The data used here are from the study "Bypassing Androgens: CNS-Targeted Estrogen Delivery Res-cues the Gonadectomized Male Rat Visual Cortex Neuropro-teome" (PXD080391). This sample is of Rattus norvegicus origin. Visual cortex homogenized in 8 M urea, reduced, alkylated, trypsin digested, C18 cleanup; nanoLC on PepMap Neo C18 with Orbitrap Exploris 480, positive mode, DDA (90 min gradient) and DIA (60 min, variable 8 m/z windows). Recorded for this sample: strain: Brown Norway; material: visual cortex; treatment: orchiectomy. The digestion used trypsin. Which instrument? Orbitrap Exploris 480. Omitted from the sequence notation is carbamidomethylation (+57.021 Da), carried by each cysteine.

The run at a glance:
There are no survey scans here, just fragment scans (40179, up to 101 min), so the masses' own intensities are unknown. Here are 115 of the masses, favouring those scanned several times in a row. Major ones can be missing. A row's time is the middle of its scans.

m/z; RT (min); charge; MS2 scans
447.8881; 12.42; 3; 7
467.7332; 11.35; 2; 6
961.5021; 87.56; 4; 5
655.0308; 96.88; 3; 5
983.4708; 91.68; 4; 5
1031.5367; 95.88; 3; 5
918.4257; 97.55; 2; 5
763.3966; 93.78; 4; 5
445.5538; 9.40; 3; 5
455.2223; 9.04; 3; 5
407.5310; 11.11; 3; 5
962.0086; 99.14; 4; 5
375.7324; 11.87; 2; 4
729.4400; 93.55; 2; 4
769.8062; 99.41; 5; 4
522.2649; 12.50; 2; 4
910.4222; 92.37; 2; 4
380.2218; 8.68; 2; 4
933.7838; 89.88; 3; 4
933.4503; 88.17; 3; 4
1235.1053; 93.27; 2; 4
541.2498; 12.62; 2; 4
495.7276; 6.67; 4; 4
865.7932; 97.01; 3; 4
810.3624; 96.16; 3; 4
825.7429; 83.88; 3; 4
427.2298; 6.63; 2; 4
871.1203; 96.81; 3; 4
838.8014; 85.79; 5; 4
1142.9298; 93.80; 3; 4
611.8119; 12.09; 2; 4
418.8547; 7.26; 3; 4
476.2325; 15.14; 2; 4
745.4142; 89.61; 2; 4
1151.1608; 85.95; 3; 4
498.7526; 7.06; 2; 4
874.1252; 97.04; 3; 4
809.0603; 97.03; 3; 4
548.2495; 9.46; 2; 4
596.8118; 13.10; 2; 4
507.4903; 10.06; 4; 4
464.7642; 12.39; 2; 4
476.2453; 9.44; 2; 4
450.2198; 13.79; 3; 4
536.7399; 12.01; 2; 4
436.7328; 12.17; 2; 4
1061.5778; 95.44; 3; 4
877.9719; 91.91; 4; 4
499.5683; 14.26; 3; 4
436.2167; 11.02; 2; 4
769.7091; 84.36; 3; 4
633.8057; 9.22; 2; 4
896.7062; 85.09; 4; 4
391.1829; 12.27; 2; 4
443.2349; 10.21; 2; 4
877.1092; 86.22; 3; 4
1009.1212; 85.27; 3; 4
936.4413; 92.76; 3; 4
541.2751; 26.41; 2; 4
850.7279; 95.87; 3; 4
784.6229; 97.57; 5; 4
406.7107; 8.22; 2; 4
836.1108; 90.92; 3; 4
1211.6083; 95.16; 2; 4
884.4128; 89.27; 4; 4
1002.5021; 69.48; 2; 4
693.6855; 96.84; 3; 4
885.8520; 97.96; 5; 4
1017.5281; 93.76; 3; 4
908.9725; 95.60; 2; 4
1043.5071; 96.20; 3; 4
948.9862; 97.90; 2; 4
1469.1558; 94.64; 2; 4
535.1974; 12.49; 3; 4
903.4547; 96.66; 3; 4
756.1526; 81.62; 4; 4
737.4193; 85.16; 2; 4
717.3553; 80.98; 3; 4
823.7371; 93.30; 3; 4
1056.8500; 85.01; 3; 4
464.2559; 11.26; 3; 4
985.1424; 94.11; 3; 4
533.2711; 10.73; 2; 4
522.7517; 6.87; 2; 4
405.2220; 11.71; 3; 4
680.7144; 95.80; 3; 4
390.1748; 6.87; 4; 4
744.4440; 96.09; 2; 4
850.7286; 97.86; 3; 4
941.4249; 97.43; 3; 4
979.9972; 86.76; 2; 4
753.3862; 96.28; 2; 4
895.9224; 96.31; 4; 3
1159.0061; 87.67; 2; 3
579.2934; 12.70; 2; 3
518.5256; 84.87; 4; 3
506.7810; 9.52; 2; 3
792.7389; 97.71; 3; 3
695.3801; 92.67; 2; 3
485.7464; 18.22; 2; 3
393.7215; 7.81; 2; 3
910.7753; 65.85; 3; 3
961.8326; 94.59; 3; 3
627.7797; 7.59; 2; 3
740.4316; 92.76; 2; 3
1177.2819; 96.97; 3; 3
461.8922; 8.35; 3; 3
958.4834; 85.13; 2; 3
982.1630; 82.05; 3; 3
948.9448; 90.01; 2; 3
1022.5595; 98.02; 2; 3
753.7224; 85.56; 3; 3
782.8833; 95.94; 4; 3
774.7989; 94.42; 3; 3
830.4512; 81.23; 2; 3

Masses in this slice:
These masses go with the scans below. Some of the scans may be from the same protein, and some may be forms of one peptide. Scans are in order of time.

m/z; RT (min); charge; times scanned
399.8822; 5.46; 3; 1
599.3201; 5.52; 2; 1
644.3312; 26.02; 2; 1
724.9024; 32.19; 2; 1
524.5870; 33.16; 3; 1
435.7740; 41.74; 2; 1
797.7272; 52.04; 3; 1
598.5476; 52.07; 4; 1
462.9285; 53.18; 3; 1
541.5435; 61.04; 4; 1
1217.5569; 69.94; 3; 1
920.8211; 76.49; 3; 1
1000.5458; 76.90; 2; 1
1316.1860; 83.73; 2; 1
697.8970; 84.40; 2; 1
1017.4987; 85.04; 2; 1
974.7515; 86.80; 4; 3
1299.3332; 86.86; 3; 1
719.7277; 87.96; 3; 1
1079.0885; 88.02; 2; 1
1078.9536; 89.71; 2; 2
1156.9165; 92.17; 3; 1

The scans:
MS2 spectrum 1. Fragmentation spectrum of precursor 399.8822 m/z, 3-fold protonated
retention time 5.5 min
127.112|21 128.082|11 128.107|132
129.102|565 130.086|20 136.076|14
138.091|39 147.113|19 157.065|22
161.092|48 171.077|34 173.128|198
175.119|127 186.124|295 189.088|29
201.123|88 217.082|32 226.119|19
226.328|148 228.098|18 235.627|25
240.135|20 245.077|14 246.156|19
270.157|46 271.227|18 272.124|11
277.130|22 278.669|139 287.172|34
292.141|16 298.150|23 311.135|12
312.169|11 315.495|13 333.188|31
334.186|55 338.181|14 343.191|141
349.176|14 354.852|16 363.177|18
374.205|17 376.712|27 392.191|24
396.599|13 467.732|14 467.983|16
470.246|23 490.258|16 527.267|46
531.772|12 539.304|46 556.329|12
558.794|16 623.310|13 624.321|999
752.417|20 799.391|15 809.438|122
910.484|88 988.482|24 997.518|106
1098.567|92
Top candidate: VTSTGKPGHASR
Confidence: secure
Also possible: none
Fragment annotation:
m/z 624.32: y6
m/z 186.12: int(GK)
m/z 173.13: a2
m/z 175.12: y1
m/z 809.44: y8
m/z 997.52: y10
m/z 1098.57: y11
m/z 910.48: y9
m/z 201.12: b2
m/z 161.09: int(TS-28)
m/z 527.27: y5
m/z 287.17: int(TGK)
m/z 171.08: int(TS-18)
m/z 333.19: y3
m/z 189.09: int(TS)
m/z 376.71: y7(2+)
m/z 235.63: y4(2+)
m/z 470.25: y4
m/z 752.42: y7
m/z 363.18: int(PGHA)
m/z 374.21: int(STGK)
m/z 292.14: int(PGH)
m/z 490.26: y10-18(2+)

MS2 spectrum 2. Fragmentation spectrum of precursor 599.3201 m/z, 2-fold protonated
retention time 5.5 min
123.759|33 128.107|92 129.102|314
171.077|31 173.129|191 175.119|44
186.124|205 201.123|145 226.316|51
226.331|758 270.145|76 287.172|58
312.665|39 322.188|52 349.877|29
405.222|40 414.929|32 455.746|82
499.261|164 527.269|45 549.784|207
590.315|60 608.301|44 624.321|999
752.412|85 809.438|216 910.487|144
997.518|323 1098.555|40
Same neutral mass as scan 1, in a different charge state and at about the same time. Shared peaks include scan 1's y1, y5, y6, y7, y8, y9, y10 and y11.
Top candidate: VTSTGKPGHASR
Confidence: secure
Also possible: none
Fragment annotation:
m/z 624.32: y6
m/z 997.52: y10
m/z 809.44: y8
m/z 549.78: y11(2+)
m/z 186.12: int(GK)
m/z 173.13: a2
m/z 499.26: y10(2+)
m/z 201.12: b2
m/z 910.49: y9
m/z 752.41: y7
m/z 455.75: y9(2+)
m/z 270.15: b3-18
m/z 590.32: precursor-18(2+)
m/z 287.17: int(TGK)
m/z 527.27: y5
m/z 175.12: y1
m/z 1098.56: y11
m/z 405.22: y8(2+)
m/z 312.67: y6(2+)

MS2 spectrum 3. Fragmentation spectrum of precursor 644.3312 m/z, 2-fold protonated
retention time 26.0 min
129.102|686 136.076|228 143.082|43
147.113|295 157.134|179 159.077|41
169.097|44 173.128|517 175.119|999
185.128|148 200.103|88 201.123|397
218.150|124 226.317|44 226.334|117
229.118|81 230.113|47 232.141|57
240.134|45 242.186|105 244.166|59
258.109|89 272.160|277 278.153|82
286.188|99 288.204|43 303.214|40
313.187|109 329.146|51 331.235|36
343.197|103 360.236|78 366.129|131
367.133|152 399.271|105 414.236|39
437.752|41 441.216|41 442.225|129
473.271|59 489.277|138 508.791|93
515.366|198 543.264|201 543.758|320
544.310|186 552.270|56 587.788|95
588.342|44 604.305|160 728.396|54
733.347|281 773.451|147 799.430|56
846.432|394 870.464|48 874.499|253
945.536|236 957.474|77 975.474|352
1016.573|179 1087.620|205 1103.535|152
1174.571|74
Top candidate: LAQELEDEKGR
Confidence: secure
Also possible: none
Fragment annotation:
m/z 175.12: y1
m/z 846.43: y7
m/z 975.47: y8
m/z 543.76: y9-17(2+)
m/z 733.35: y6
m/z 543.26: y9-18(2+)
m/z 157.13: a2
m/z 604.31: y5
m/z 1103.54: y9
m/z 185.13: b2
m/z 489.28: y4
m/z 442.23: b4
m/z 313.19: b3
m/z 587.79: y10(2+)
m/z 360.24: y3
m/z 1174.57: y10
m/z 232.14: y2
m/z 552.27: y9(2+)
m/z 329.15: int(AQE)
Probably mixed in: SLAAATGKQELAK/2 at m/z 644.37, with y1 147.11, b2 201.12, y2 218.15, b3 272.16, y3 331.24, b4 343.20, b5 414.24, y7 773.45, y8 874.50, y9 945.54, y10 1016.57

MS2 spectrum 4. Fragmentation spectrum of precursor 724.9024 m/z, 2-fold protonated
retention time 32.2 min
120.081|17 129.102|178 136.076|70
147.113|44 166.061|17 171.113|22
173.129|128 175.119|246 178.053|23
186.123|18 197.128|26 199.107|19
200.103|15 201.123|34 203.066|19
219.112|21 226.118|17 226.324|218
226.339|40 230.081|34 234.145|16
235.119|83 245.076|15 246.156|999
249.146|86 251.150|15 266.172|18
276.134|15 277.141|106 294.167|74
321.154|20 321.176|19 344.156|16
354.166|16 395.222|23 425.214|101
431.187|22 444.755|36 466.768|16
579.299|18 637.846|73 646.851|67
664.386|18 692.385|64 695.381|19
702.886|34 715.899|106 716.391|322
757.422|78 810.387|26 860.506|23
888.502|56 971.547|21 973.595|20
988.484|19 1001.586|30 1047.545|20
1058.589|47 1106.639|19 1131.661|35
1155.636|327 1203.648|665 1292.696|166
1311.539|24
Top candidate: RHPSTLPVISDAR
Confidence: secure
Also possible: none
Fragment annotation:
m/z 246.16: y2
m/z 1203.65: b11
m/z 1155.64: y11
m/z 716.39: precursor-17(2+)
m/z 175.12: y1
m/z 1292.70: y12
m/z 173.13: int(IS-28)
m/z 277.14: b2-17
m/z 715.90: precursor-18(2+)
m/z 235.12: int(HP)
m/z 757.42: y7
m/z 294.17: b2
m/z 637.85: b12(2+)
m/z 646.85: y12(2+)
m/z 692.39: b6
m/z 888.50: b8
m/z 1058.59: y10
m/z 444.76: b8(2+)
m/z 201.12: int(IS)
m/z 1001.59: b9
m/z 197.13: int(PV)
m/z 395.22: b7(2+)
m/z 860.51: a8
m/z 431.19: y4-17
m/z 971.55: y9
m/z 973.60: a9
m/z 203.07: int(SD)
m/z 579.30: b5
m/z 266.17: a2
m/z 664.39: a6
m/z 344.16: y3-17

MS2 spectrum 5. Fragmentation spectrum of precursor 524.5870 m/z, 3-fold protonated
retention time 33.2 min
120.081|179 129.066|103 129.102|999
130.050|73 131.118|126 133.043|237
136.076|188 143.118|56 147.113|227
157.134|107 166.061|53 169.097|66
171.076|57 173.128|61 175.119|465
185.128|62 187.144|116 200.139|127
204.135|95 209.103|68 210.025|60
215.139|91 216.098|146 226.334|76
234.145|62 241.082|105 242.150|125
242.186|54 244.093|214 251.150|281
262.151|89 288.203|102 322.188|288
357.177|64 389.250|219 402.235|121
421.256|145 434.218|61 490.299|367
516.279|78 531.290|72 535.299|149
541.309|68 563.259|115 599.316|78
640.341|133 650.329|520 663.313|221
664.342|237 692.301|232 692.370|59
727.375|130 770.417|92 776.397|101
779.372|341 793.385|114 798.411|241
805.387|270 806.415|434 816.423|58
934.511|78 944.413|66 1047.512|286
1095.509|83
Top candidate: LHAVNEEECTTLR
Confidence: secure
Also possible: none
Fragment annotation:
m/z 650.33: y5
m/z 175.12: y1
m/z 490.30: y4
m/z 779.37: y6
m/z 322.19: b3
m/z 251.15: b2
m/z 664.34: b6
m/z 133.04: Imm-C(cam)
m/z 389.25: y3
m/z 535.30: b5
m/z 421.26: b4
m/z 793.39: b7
m/z 288.20: y2

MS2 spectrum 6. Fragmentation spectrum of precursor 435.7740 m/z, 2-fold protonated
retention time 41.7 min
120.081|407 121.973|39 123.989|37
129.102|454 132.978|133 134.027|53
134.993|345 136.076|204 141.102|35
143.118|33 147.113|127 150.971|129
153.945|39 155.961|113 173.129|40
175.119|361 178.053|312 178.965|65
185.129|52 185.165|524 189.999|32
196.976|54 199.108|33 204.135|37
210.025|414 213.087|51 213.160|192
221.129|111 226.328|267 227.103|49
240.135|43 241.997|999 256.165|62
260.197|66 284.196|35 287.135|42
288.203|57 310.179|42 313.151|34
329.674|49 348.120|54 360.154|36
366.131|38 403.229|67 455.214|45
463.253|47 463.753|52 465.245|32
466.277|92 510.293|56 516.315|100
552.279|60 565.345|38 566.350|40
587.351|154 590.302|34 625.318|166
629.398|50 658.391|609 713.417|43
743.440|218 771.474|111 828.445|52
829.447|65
Top candidate: VLAAIVER
Confidence: secure
Also possible: none
Fragment annotation:
m/z 658.39: y6
m/z 185.17: a2
m/z 175.12: y1
m/z 213.16: b2
m/z 587.35: y5
m/z 771.47: y7
m/z 516.32: y4
m/z 403.23: y3
m/z 256.17: int(LAA)
m/z 287.14: y2-17
m/z 284.20: b3

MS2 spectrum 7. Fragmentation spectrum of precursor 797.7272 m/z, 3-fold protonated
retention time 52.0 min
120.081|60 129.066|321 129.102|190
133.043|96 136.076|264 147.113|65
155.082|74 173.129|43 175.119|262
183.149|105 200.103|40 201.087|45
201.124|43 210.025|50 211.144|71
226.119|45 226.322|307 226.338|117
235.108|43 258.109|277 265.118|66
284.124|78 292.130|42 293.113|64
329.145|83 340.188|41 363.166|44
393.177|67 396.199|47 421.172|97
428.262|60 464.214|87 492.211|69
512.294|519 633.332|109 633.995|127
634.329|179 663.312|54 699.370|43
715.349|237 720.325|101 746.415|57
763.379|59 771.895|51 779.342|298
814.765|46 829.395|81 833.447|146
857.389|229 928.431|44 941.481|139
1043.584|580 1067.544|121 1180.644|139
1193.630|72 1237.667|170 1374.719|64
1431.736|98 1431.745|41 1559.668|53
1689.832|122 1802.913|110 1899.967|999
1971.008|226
Top candidate: GAEYAPLEEGHGHPLSLGNTSVR
Confidence: secure
Also possible: none
Fragment annotation:
m/z 1899.97: y18
m/z 1043.58: y10
m/z 129.07: b2
m/z 258.11: b3
m/z 136.08: Imm-Y
m/z 175.12: y1
m/z 1971.01: y19
m/z 1237.67: y12
m/z 833.45: y8
m/z 1180.64: y11
m/z 941.48: y18-18(2+)
m/z 1689.83: y16
m/z 1067.54: y20(2+)
m/z 1802.91: y17
m/z 633.33: y6
m/z 183.15: int(PL-28)
m/z 421.17: b4
m/z 464.21: a5
m/z 211.14: int(PL)
m/z 492.21: b5
m/z 393.18: a4
m/z 265.12: int(EY-28)
m/z 293.11: int(EY)
m/z 1374.72: y13
m/z 746.42: y7
m/z 663.31: int(PLEEGH)
m/z 771.90: y15-18(2+)
m/z 201.09: int(AE)
m/z 173.13: int(LS-28)
m/z 201.12: int(LS)
m/z 235.11: int(YA)
m/z 1431.75: y14
m/z 340.19: int(PLE)

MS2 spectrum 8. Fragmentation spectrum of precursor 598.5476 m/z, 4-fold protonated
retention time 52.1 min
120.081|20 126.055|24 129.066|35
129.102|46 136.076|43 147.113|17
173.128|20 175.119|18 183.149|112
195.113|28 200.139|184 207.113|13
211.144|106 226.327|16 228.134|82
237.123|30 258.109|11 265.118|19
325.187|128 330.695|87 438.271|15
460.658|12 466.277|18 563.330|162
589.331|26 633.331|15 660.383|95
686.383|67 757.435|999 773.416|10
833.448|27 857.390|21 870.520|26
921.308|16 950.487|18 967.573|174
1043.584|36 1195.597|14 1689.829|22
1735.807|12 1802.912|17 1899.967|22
The same neutral mass as scan 7, at another charge and at about the same time. Shared peaks include that scan's b3, y1, y6, y8, y10, y16, y17 and y18.
Top candidate: GAEYAPLEEGHGHPLSLGNTSVR
Confidence: probable
Also possible: none
Fragment annotation:
m/z 136.08: Imm-Y
m/z 1043.58: y10
m/z 129.07: b2
m/z 833.45: y8
m/z 1899.97: y18
m/z 1689.83: y16
m/z 950.49: y18(2+)
m/z 175.12: y1
m/z 1802.91: y17
m/z 633.33: y6
m/z 258.11: b3
Probably mixed in: NLPLPPPPPPR/2 at m/z 597.85, with b2 228.13, b3 325.19, b4 438.27, y4 466.28, y5 563.33, y6 660.38, y7 757.44, y8 870.52, y9 967.57

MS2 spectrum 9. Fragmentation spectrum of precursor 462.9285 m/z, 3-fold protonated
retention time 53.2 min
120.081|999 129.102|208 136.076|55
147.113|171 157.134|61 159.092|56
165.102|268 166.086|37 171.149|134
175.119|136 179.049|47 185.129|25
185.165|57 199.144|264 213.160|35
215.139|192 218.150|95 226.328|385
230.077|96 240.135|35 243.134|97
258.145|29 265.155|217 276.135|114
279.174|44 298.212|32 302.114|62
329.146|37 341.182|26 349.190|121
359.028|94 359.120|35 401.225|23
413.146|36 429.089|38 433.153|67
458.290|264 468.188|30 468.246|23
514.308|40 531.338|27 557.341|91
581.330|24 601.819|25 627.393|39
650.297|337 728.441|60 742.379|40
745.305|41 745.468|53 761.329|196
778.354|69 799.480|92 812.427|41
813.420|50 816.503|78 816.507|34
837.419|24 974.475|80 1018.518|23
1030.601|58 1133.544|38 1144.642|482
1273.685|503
Top candidate: IENDVATILSRR
Confidence: secure
Also possible: none
Fragment annotation:
m/z 1273.69: y11
m/z 1144.64: y10
m/z 458.29: y8(2+)
m/z 215.14: a2
m/z 175.12: y1
m/z 243.13: b2
m/z 799.48: y7-17
m/z 816.50: y7
m/z 728.44: y6-17
m/z 1030.60: y9
m/z 745.47: y6
m/z 514.31: y4-17
m/z 627.39: y5-17
m/z 329.15: int(NDV)
m/z 359.12: int(END)
m/z 531.34: y4
m/z 401.23: y3-17

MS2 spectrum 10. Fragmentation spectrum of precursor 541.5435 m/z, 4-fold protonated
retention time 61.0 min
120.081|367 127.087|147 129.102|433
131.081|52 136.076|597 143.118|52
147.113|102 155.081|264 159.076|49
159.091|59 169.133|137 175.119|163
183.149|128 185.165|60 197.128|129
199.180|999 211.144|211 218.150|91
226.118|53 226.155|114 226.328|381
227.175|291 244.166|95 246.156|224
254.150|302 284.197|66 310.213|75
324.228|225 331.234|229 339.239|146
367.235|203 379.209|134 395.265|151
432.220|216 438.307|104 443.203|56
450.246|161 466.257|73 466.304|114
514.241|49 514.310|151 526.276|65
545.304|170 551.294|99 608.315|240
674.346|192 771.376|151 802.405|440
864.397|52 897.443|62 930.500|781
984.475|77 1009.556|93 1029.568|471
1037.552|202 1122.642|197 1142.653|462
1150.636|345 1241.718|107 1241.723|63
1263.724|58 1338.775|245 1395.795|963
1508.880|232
Top candidate: SAFHAKPQGLILQYGTAGFR via the M+1 peak
Confidence: secure
Also possible: none
Fragment annotation:
m/z 136.08: Imm-Y
m/z 120.08: Imm-F
m/z 1150.64: b11
m/z 608.32: y6
m/z 1037.55: b10
m/z 1122.64: a11
m/z 175.12: y1
m/z 450.25: y4
m/z 771.38: y7
m/z 379.21: y3
m/z 551.29: y5
m/z 1009.56: a10
m/z 284.20: int(GLI)
m/z 1263.72: b12
m/z 443.20: b4
m/z 131.08: a2
m/z 159.08: b2
m/z 514.24: b5

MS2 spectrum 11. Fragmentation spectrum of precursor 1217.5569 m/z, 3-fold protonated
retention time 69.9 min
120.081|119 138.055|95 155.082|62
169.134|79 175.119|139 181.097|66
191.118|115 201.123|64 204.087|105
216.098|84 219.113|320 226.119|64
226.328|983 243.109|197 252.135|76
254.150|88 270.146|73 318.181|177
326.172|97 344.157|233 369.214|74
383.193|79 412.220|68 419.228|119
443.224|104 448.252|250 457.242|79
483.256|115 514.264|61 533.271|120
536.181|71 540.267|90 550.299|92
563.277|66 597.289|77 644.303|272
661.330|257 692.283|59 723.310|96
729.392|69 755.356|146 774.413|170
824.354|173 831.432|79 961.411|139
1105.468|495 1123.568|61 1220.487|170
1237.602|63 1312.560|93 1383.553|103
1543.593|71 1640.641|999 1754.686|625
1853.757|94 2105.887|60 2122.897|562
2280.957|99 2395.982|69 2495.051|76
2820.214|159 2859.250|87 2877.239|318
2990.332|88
Top candidate: FAVTNQIGPVEVDSAPTAVNPCYDGSHTCDTTAR
Confidence: secure
Also possible: none
Fragment annotation:
m/z 1640.64: y14
m/z 1754.69: y15
m/z 2122.90: y19
m/z 1105.47: y10
m/z 219.11: b2
m/z 2877.24: y27
m/z 644.30: b6-17
m/z 661.33: b6
m/z 448.25: y4
m/z 344.16: int(TNQ)
m/z 243.11: int(NQ)
m/z 318.18: b3
m/z 824.35: y7
m/z 1220.49: y11
m/z 774.41: b7
m/z 2820.21: y26
m/z 961.41: y8
m/z 175.12: y1
m/z 533.27: b5
m/z 419.23: b4
m/z 120.08: Imm-F
m/z 483.26: int(PTAVN)
m/z 191.12: a2
m/z 443.22: int(VTNQ)
m/z 1383.55: y12
m/z 2280.96: y21
m/z 326.17: int(PVE)
m/z 723.31: y6
m/z 1853.76: y16
m/z 1312.56: y24(2+)
m/z 540.27: int(PVEVD)
m/z 2990.33: y28
m/z 254.15: int(GPV)
m/z 2859.25: y27-18
m/z 216.10: int(TN)
m/z 831.43: b8
m/z 457.24: int(TNQI)
m/z 383.19: int(GPVE)
m/z 252.14: int(APT-18)
m/z 2495.05: y23
m/z 369.21: int(PTAV)
m/z 270.15: int(APT)
m/z 1543.59: y13
m/z 536.18: int(PCYD)
m/z 2395.98: y22
m/z 563.28: y5
m/z 201.12: int(VT)
m/z 155.08: int(GP)
m/z 692.28: y12(2+)

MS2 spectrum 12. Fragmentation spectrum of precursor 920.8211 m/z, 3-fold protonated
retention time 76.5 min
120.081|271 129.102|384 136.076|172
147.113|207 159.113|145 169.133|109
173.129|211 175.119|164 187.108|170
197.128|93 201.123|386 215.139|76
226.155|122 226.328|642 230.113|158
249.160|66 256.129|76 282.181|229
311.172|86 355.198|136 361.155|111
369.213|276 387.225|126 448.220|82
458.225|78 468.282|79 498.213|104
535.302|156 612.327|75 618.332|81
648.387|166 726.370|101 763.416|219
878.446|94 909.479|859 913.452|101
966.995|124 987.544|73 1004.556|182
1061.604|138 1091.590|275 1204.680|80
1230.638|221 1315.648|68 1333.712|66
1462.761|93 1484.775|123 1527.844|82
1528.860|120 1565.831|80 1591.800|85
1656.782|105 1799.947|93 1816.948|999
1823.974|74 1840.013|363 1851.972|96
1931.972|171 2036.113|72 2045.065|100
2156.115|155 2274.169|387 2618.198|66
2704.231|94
Top candidate: LSVSVTQLDPKEEELSLQDITMRK via the M+1 peak
Confidence: secure
Also possible: none
Fragment annotation:
m/z 1816.95: y15
m/z 2274.17: y19
m/z 201.12: b2
m/z 129.10: y1-18
m/z 369.21: b4-18
m/z 1091.59: y9
m/z 282.18: b3-18
m/z 1230.64: y21(2+)
m/z 763.42: y6
m/z 173.13: a2
m/z 147.11: y1
m/z 1004.56: y8
m/z 1931.97: y16
m/z 187.11: int(SV)
m/z 648.39: y5
m/z 230.11: int(TQ)
m/z 535.30: y4
m/z 159.11: int(SV-28)
m/z 355.20: int(PKE)
m/z 387.23: b4
m/z 226.16: int(PK)
m/z 726.37: int(PKEEEL)
m/z 2045.07: y17
m/z 1851.97: b17-17
m/z 197.13: int(IT-18)
m/z 1462.76: y12
m/z 1591.80: y13
m/z 1204.68: y10
m/z 468.28: b5-18
m/z 458.23: int(TQLD)
m/z 215.14: int(IT)
m/z 1333.71: y11

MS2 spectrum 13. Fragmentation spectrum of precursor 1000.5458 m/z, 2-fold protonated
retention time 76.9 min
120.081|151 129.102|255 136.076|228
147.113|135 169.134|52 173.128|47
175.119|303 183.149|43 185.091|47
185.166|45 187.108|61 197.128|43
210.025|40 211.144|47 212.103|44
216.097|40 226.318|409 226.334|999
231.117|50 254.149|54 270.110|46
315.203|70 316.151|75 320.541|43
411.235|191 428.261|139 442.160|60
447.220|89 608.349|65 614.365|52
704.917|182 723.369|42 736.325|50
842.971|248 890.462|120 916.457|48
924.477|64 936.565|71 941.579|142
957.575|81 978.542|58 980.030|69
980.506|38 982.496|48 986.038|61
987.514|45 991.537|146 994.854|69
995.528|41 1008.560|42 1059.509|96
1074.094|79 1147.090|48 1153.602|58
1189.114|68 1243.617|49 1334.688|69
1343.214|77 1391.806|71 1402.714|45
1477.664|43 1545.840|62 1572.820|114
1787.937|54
Top candidate: SVEFEPVRDTLLSVPGVR
Confidence: probable
Also possible: none
Fragment annotation:
m/z 175.12: y1
m/z 842.97: y15(2+)
m/z 411.24: y4-17
m/z 704.92: y13(2+)
m/z 120.08: Imm-F
m/z 991.54: precursor-18(2+)
m/z 941.58: y9
m/z 428.26: y4
m/z 1572.82: b14
m/z 1059.51: b9
m/z 316.15: b3
m/z 1391.81: y13-17
m/z 187.11: b2
m/z 254.15: int(VPG)
m/z 614.37: y6

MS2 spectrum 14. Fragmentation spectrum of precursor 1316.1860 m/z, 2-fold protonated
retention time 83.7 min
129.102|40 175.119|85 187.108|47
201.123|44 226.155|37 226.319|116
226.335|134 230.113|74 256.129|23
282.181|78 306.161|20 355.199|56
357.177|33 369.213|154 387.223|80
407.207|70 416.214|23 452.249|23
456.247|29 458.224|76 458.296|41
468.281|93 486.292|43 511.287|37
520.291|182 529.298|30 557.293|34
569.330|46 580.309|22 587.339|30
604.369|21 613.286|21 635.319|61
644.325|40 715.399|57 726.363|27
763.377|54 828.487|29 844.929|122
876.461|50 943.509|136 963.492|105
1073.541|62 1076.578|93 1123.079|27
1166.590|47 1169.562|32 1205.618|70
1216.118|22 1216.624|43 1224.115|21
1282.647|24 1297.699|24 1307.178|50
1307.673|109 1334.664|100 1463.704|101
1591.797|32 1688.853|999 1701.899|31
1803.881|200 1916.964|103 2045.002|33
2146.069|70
Top candidate: LSVSVTQLDPKEEELSLQDITMR
Confidence: secure
Also possible: none
Fragment annotation:
m/z 1688.85: y14
m/z 1803.88: y15
m/z 520.29: y4
m/z 369.21: b4-18
m/z 943.51: b9
m/z 844.93: y14(2+)
m/z 1307.67: precursor-17(2+)
m/z 963.49: y8
m/z 1916.96: y16
m/z 1463.70: y12
m/z 1334.66: y11
m/z 468.28: b5-18
m/z 1076.58: y9
m/z 175.12: y1
m/z 387.22: b4
m/z 282.18: b3-18
m/z 458.22: int(TQLD)
m/z 230.11: int(TQ)
m/z 2146.07: y18
m/z 407.21: y3
m/z 1205.62: y10
m/z 1073.54: y18(2+)
m/z 635.32: y5
m/z 715.40: b7
m/z 355.20: int(PKE)
m/z 763.38: y6
m/z 876.46: y7
m/z 1307.18: precursor-18(2+)
m/z 187.11: int(SV)
m/z 1166.59: y20(2+)
m/z 569.33: b6-18
m/z 201.12: b2
m/z 486.29: b5
m/z 1216.62: y21(2+) isotope
m/z 458.30: a5
m/z 226.16: int(PK)
m/z 357.18: int(QLD)
m/z 1591.80: y13
m/z 587.34: b6
m/z 828.49: b8
m/z 1123.08: y19(2+)
m/z 726.36: int(PKEEEL)
m/z 1297.70: b12
m/z 416.21: int(SVTQ)
m/z 1216.12: y21(2+)
m/z 613.29: int(PKEEE)
m/z 306.16: y2

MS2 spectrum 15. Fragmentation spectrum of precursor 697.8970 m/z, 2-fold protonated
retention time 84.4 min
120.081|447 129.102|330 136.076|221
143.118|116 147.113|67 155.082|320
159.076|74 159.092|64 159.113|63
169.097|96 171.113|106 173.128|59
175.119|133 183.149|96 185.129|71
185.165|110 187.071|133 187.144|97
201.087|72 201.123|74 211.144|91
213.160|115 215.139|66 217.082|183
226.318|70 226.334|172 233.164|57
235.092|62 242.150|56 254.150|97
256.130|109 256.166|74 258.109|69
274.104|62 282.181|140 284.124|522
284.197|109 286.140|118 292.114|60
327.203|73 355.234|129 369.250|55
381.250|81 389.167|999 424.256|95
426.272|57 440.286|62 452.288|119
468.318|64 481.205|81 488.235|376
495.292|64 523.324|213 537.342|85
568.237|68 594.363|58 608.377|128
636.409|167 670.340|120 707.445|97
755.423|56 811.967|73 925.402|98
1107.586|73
Top candidate: LVAALASVPALPGES
Confidence: secure
Also possible: none
Fragment annotation:
m/z 389.17: y4
m/z 284.12: int(PGE)
m/z 217.08: y2-18
m/z 282.18: int(PAL)
m/z 355.23: b4
m/z 608.38: b7-18
m/z 670.34: y7
m/z 213.16: b2
m/z 185.17: a2
m/z 284.20: b3
m/z 707.45: b8-18
m/z 381.25: int(VPAL)
m/z 256.17: int(AAL)
m/z 327.20: int(AALA)
m/z 468.32: b5
m/z 274.10: y3-18
m/z 235.09: y2
m/z 292.11: y3
m/z 242.15: int(VAA)

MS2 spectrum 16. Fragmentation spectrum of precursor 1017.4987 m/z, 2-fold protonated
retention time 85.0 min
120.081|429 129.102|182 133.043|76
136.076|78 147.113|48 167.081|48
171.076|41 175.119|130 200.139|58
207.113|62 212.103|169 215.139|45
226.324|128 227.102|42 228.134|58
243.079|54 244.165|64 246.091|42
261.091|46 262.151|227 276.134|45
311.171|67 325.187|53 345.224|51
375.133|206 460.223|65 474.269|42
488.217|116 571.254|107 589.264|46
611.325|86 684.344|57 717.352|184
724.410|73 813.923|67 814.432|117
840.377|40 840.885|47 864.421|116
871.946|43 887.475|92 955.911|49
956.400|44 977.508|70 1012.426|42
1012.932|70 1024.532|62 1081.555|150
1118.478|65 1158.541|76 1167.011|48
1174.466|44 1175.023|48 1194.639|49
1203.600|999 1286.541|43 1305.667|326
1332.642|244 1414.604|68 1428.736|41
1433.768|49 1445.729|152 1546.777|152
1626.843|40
Top candidate: EMNLTLEPEIFPAATDSR
Confidence: secure
Also possible: none
Fragment annotation:
m/z 1203.60: y11
m/z 120.08: Imm-F
m/z 1332.64: y12
m/z 262.15: y2
m/z 375.13: b3
m/z 717.35: y7
m/z 1546.78: y14
m/z 1445.73: y13
m/z 175.12: y1
m/z 488.22: b4
m/z 864.42: y8
m/z 571.25: b5-18
m/z 977.51: y9
m/z 460.22: a4
m/z 228.13: int(NL)
m/z 200.14: int(NL-28)
m/z 684.34: b6-18
m/z 243.08: b2-18
m/z 261.09: b2
m/z 589.26: b5
m/z 215.14: int(LT)
m/z 227.10: int(EP)
m/z 246.09: int(MN)

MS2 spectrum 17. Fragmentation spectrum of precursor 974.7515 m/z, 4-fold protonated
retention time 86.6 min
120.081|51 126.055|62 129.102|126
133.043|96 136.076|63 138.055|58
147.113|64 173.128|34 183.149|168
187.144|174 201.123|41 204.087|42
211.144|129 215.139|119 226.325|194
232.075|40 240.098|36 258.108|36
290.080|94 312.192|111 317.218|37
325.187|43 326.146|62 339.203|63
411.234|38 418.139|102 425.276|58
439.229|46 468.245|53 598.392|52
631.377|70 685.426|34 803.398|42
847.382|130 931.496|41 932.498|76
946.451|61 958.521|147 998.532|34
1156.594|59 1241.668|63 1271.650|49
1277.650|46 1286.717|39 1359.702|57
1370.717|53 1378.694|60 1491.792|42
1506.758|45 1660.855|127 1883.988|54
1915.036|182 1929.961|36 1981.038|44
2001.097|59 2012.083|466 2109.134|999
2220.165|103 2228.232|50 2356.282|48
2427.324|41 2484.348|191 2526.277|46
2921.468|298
Top candidate: TLPIPLQETYDVCEQPPPLNVLTPYRDDGKEGLK
Confidence: probable
Also possible: none
Fragment annotation:
m/z 2109.13: y19
m/z 2012.08: y18
m/z 1915.04: y17
m/z 187.14: a2
m/z 183.15: int(LP-28)
m/z 211.14: int(LP)
m/z 129.10: y1-18
m/z 215.14: b2
m/z 312.19: b3
m/z 2220.17: y20-17
m/z 418.14: int(CEQ)
m/z 133.04: Imm-C(cam)
m/z 290.08: int(CE)
m/z 631.38: y6
m/z 147.11: y1
m/z 136.08: Imm-Y
m/z 339.20: int(PLQ)
m/z 1378.69: y12
m/z 425.28: b4
m/z 468.25: int(PLQE)
m/z 1370.72: b12
m/z 1271.65: b11
m/z 2526.28: y22
m/z 1277.65: y11
m/z 325.19: int(PLN)
m/z 1491.79: y13
m/z 317.22: y3
m/z 240.10: int(QE-18)
m/z 258.11: int(QE)

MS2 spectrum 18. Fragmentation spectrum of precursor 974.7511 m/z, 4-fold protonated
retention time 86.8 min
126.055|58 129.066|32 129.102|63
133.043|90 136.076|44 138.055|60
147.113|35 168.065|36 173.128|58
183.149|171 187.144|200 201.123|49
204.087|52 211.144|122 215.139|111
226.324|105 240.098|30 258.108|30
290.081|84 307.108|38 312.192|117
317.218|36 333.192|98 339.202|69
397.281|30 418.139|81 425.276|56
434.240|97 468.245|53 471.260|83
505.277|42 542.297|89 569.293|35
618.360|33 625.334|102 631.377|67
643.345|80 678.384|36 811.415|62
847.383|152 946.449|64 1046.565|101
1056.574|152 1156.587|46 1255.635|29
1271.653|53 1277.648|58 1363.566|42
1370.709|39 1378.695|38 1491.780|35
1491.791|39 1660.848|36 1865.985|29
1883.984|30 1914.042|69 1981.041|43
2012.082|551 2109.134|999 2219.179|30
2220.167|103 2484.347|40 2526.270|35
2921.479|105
Same precursor as scan 17 and at about the same time. Shared peaks include scan 17's y3, y6, y11, y12, y13, y18, y19 and y22.
Top candidate: TLPIPLQETYDVCEQPPPLNVLTPYRDDGKEGLK
Confidence: probable
Also possible: none
Fragment annotation:
m/z 2109.13: y19
m/z 2012.08: y18
m/z 187.14: a2
m/z 183.15: int(LP-28)
m/z 211.14: int(LP)
m/z 312.19: b3
m/z 215.14: b2
m/z 2220.17: y20-17
m/z 1046.57: y19-17(2+)
m/z 133.04: Imm-C(cam)
m/z 290.08: int(CE)
m/z 418.14: int(CEQ)
m/z 339.20: int(PLQ)
m/z 631.38: y6
m/z 129.10: y1-18
m/z 1277.65: y11
m/z 425.28: b4
m/z 468.25: int(PLQE)
m/z 1271.65: b11
m/z 136.08: Imm-Y
m/z 1370.71: b12
m/z 1378.70: y12
m/z 317.22: y3
m/z 678.38: int(PIPLQE)
m/z 569.29: int(PLQET)
m/z 2526.27: y22
m/z 147.11: y1
m/z 1491.78: y13
m/z 618.36: int(PPPLNV)
m/z 240.10: int(QE-18)
m/z 258.11: int(QE)
m/z 2219.18: y20-18
m/z 397.28: a4

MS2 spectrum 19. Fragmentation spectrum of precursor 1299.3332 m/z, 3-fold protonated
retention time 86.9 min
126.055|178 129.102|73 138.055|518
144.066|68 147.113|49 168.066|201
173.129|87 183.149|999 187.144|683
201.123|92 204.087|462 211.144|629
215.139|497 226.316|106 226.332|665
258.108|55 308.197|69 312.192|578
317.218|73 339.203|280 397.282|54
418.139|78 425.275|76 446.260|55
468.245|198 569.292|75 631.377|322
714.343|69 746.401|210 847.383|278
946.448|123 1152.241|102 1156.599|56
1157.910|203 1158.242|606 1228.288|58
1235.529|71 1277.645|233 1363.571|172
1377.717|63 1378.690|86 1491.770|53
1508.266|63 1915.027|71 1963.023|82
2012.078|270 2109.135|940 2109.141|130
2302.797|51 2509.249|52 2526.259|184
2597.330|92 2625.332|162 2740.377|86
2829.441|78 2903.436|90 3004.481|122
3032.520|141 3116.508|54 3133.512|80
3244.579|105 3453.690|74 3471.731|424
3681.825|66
Same neutral mass as scan 17, at another charge and at about the same time. The peaks in common include that scan's y6, y11, y12, y13, y17, y18, y19 and y22.
Top candidate: TLPIPLQETYDVCEQPPPLNVLTPYRDDGKEGLK
Confidence: secure
Also possible: none
Fragment annotation:
m/z 183.15: int(LP-28)
m/z 2109.14: y19
m/z 187.14: a2
m/z 211.14: int(LP)
m/z 312.19: b3
m/z 215.14: b2
m/z 3471.73: y30
m/z 631.38: y6
m/z 339.20: int(PLQ)
m/z 2012.08: y18
m/z 1277.65: y11
m/z 746.40: y7
m/z 468.25: int(PLQE)
m/z 2526.26: y22
m/z 2625.33: y23
m/z 3004.48: y26
m/z 2903.44: y25
m/z 2740.38: y24
m/z 1378.69: y12
m/z 3133.51: y27
m/z 418.14: int(CEQ)
m/z 425.28: b4
m/z 569.29: int(PLQET)
m/z 3453.69: y30-18
m/z 317.22: y3
m/z 129.10: y1-18
m/z 1915.03: y17
m/z 308.20: int(PIP)
m/z 3681.83: y32
m/z 446.26: y4
m/z 258.11: int(QE)
m/z 3116.51: y27-17
m/z 397.28: a4
m/z 1491.77: y13
m/z 2509.25: y22-17
m/z 147.11: y1

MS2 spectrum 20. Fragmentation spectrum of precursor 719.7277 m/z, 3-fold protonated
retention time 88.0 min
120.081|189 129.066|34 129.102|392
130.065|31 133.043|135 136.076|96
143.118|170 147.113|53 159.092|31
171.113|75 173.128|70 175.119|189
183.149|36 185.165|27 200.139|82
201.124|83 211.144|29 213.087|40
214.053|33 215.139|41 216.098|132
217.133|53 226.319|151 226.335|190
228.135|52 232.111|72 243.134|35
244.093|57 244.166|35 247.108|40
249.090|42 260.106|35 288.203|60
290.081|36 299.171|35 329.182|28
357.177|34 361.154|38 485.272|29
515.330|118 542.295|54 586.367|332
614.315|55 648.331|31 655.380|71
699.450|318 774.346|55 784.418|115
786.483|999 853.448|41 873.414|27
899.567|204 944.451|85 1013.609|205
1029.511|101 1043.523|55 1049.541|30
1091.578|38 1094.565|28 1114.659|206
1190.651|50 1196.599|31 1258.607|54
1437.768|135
Top candidate: GIKNELECVTNISLANIIR
Confidence: secure
Also possible: none
Fragment annotation:
m/z 786.48: y7
m/z 586.37: y5
m/z 699.45: y6
m/z 1114.66: y10
m/z 1013.61: y9
m/z 899.57: y8
m/z 175.12: y1
m/z 143.12: a2
m/z 133.04: Imm-C(cam)
m/z 216.10: int(TN)
m/z 515.33: y4
m/z 784.42: b7
m/z 944.45: b8
m/z 201.12: int(VT)
m/z 200.14: int(NI-28)
m/z 171.11: b2
m/z 232.11: int(CV-28)
m/z 655.38: b6
m/z 173.13: int(VT-28)
m/z 288.20: y2
m/z 244.09: int(NE)
m/z 1043.52: b9
m/z 542.30: b5
m/z 1258.61: b11
m/z 228.14: int(NI)
m/z 215.14: int(EL-28)
m/z 361.15: int(CVT)
m/z 290.08: int(EC)
m/z 260.11: int(CV)
m/z 299.17: int(LAN)
m/z 243.13: int(EL)
m/z 357.18: int(NEL)
m/z 485.27: int(IKNE)
m/z 329.18: int(TNI)

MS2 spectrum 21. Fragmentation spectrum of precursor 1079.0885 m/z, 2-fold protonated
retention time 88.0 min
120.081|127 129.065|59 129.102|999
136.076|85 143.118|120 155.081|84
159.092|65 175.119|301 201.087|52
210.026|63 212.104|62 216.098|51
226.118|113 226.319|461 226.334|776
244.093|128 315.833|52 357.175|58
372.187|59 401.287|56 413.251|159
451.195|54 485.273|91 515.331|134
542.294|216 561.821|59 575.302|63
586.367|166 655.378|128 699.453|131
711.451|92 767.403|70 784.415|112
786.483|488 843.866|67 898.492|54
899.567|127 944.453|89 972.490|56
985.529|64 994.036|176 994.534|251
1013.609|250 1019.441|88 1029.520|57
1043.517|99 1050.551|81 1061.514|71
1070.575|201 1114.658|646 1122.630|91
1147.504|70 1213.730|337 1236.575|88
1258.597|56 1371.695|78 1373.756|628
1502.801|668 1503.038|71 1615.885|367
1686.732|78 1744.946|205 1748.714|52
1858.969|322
The same neutral mass as scan 20, at another charge and at about the same time. Recurring here: that scan's y1, y4, y5, y6, y7, y8, y9 and y10.
Top candidate: GIKNELECVTNISLANIIR
Confidence: secure
Also possible: none
Fragment annotation:
m/z 1502.80: y13
m/z 1114.66: y10
m/z 1373.76: y12
m/z 786.48: y7
m/z 1615.89: y14
m/z 1213.73: y11
m/z 1858.97: y16
m/z 175.12: y1
m/z 994.53: y17(2+) isotope
m/z 1013.61: y9
m/z 542.29: b5
m/z 1070.58: precursor-17(2+)
m/z 994.04: y17(2+)
m/z 586.37: y5
m/z 413.25: b4
m/z 515.33: y4
m/z 699.45: y6
m/z 244.09: int(NE)
m/z 655.38: b6
m/z 899.57: y8
m/z 143.12: a2
m/z 784.42: b7
m/z 1043.52: b9
m/z 485.27: int(IKNE)
m/z 944.45: b8
m/z 1371.70: b12
m/z 985.53: y17-17(2+)
m/z 372.19: int(KNE)
m/z 357.18: int(NEL)
m/z 401.29: y3
m/z 216.10: int(TN)

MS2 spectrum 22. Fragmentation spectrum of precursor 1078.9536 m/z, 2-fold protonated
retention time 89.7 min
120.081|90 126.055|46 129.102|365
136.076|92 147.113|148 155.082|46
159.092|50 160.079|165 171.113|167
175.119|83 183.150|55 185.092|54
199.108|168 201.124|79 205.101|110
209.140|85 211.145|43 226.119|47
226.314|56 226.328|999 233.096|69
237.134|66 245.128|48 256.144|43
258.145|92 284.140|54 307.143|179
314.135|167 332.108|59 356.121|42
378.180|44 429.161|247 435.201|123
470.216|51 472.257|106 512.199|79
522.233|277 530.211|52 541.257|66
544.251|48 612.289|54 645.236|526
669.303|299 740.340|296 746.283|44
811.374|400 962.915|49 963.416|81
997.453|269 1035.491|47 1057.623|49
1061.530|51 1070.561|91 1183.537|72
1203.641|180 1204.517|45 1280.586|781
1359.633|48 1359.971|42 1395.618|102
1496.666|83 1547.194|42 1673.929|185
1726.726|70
Top candidate: MTPTDDTDPWWAAFSGACK
Confidence: secure
Also possible: none
Fragment annotation:
m/z 1280.59: y11
m/z 645.24: int(PTDDTD)
m/z 811.37: y8
m/z 129.10: y1-18
m/z 669.30: y6
m/z 740.34: y7
m/z 522.23: y5
m/z 997.45: y9
m/z 429.16: int(PTDD)
m/z 307.14: y2
m/z 199.11: int(TP)
m/z 314.14: int(PTD)
m/z 171.11: int(TP-28)
m/z 147.11: y1
m/z 435.20: y4
m/z 205.10: a2
m/z 1395.62: y12
m/z 120.08: Imm-F
m/z 1496.67: y13
m/z 963.42: y17(2+) isotope
m/z 1183.54: y10
m/z 1726.73: y15
m/z 233.10: b2
m/z 541.26: int(PWWA)
m/z 332.11: int(TDD)
m/z 612.29: int(PWWAA)
m/z 284.14: int(PW)
m/z 530.21: int(PTDDT)
m/z 470.22: int(PWW)
m/z 159.09: Imm-W
m/z 962.92: y17(2+)
m/z 378.18: y3
m/z 256.14: int(PW-28)

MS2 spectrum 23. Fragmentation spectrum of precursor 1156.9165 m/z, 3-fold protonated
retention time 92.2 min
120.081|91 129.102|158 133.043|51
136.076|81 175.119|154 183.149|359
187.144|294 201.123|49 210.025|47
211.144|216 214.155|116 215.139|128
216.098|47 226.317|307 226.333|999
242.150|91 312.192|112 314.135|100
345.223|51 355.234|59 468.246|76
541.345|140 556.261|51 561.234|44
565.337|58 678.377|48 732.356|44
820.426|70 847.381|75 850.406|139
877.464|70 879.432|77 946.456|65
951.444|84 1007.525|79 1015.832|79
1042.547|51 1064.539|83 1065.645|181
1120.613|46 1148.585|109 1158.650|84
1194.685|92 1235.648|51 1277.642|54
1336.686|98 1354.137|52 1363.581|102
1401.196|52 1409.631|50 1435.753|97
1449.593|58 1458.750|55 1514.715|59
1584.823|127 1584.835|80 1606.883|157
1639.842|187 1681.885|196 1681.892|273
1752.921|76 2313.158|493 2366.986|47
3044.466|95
Relative to scan 18, the neutral mass is about 427.25 Da lighter. The peaks in common include scan 18's b2 and b3. Moved by the same mass: scan 18's y11 to 850.41 (y7 here), y12 to 951.44 (y8 here), y13 to 1064.54 (y9 here), y18 to 1584.84 (y14 here), y19 to 1681.89 (y15 here).
Top candidate: TLPIPLQETYDVCEQPPPLNVLTPYRDDGK
Confidence: probable
Also possible: none
Fragment annotation:
m/z 187.14: a2
m/z 1681.89: y15
m/z 129.10: y1-18
m/z 850.41: y7
m/z 215.14: b2
m/z 312.19: b3
m/z 3044.47: y26
m/z 951.44: y8
m/z 1064.54: y9
m/z 136.08: Imm-Y
m/z 1584.84: y14
m/z 468.25: int(PLQE)
m/z 1277.64: y11
m/z 133.04: Imm-C(cam)
m/z 732.36: int(PLQETY)

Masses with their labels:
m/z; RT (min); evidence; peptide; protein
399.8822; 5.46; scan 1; VTSTGKPGHASR; Acy1a
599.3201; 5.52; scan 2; VTSTGKPGHASR; Acy1a
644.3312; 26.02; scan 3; LAQELEDEKGR; Pgm3
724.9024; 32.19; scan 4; RHPSTLPVISDAR; Wasf1
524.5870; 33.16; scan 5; LHAVNEEECTTLR; Eci2
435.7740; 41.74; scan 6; VLAAIVER; Pgm3
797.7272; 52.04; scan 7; GAEYAPLEEGHGHPLSLGNTSVR; Slc30a3
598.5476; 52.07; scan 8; GAEYAPLEEGHGHPLSLGNTSVR; Slc30a3
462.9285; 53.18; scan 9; IENDVATILSRR; Wasf1
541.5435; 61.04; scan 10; SAFHAKPQGLILQYGTAGFR via the M+1 peak; Pgm3
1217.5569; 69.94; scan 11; FAVTNQIGPVEVDSAPTAVNPCYDGSHTCDTTAR; Nid2
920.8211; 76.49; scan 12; LSVSVTQLDPKEEELSLQDITMRK via the M+1 peak; Wasf1
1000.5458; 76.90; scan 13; SVEFEPVRDTLLSVPGVR; Slc30a3
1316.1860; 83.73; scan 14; LSVSVTQLDPKEEELSLQDITMR; Wasf1
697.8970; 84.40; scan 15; LVAALASVPALPGES; Acy1a (or a close relative)
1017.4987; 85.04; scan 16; EMNLTLEPEIFPAATDSR; Acy1a
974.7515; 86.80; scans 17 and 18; TLPIPLQETYDVCEQPPPLNVLTPYRDDGKEGLK; Wasf1
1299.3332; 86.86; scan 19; TLPIPLQETYDVCEQPPPLNVLTPYRDDGKEGLK; Wasf1
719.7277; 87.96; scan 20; GIKNELECVTNISLANIIR; Wasf1
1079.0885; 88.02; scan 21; GIKNELECVTNISLANIIR; Wasf1
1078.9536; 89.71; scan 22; MTPTDDTDPWWAAFSGACK; Acy1a (or a close relative)
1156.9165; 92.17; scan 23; TLPIPLQETYDVCEQPPPLNVLTPYRDDGK; Wasf1

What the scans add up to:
- Scans 1, 2, 15, 16 and 22: 4 peptides of Aminoacylase-1A (Acy1a, Q6AYS7). These scans cover residues 198-209, 314-350 and 394-408 of its 408 residues. 2 of the peptides could also come from a close relative.
- Scans 3, 6 and 10: 3 peptides of Phosphoacetylglucosamine mutase (Pgm3, A6I1U8). These scans cover residues 10-29, 105-112 and 390-400 of its 552 residues.
- Scans 4, 9, 12, 14, 17, 18, 19, 20, 21 and 23: 7 peptides of Actin-binding protein WASF1 (Wasf1, Q5BJU7). These scans cover residues 21-39, 76-99, 116-149, 486-498 and 527-538 of its 559 residues.
- Scans 7, 8 and 13: 2 peptides of Probable proton-coupled zinc antiporter SLC30A3 (Slc30a3, Q6QIX3). These scans cover residues 211-233 and 299-316 of its 388 residues.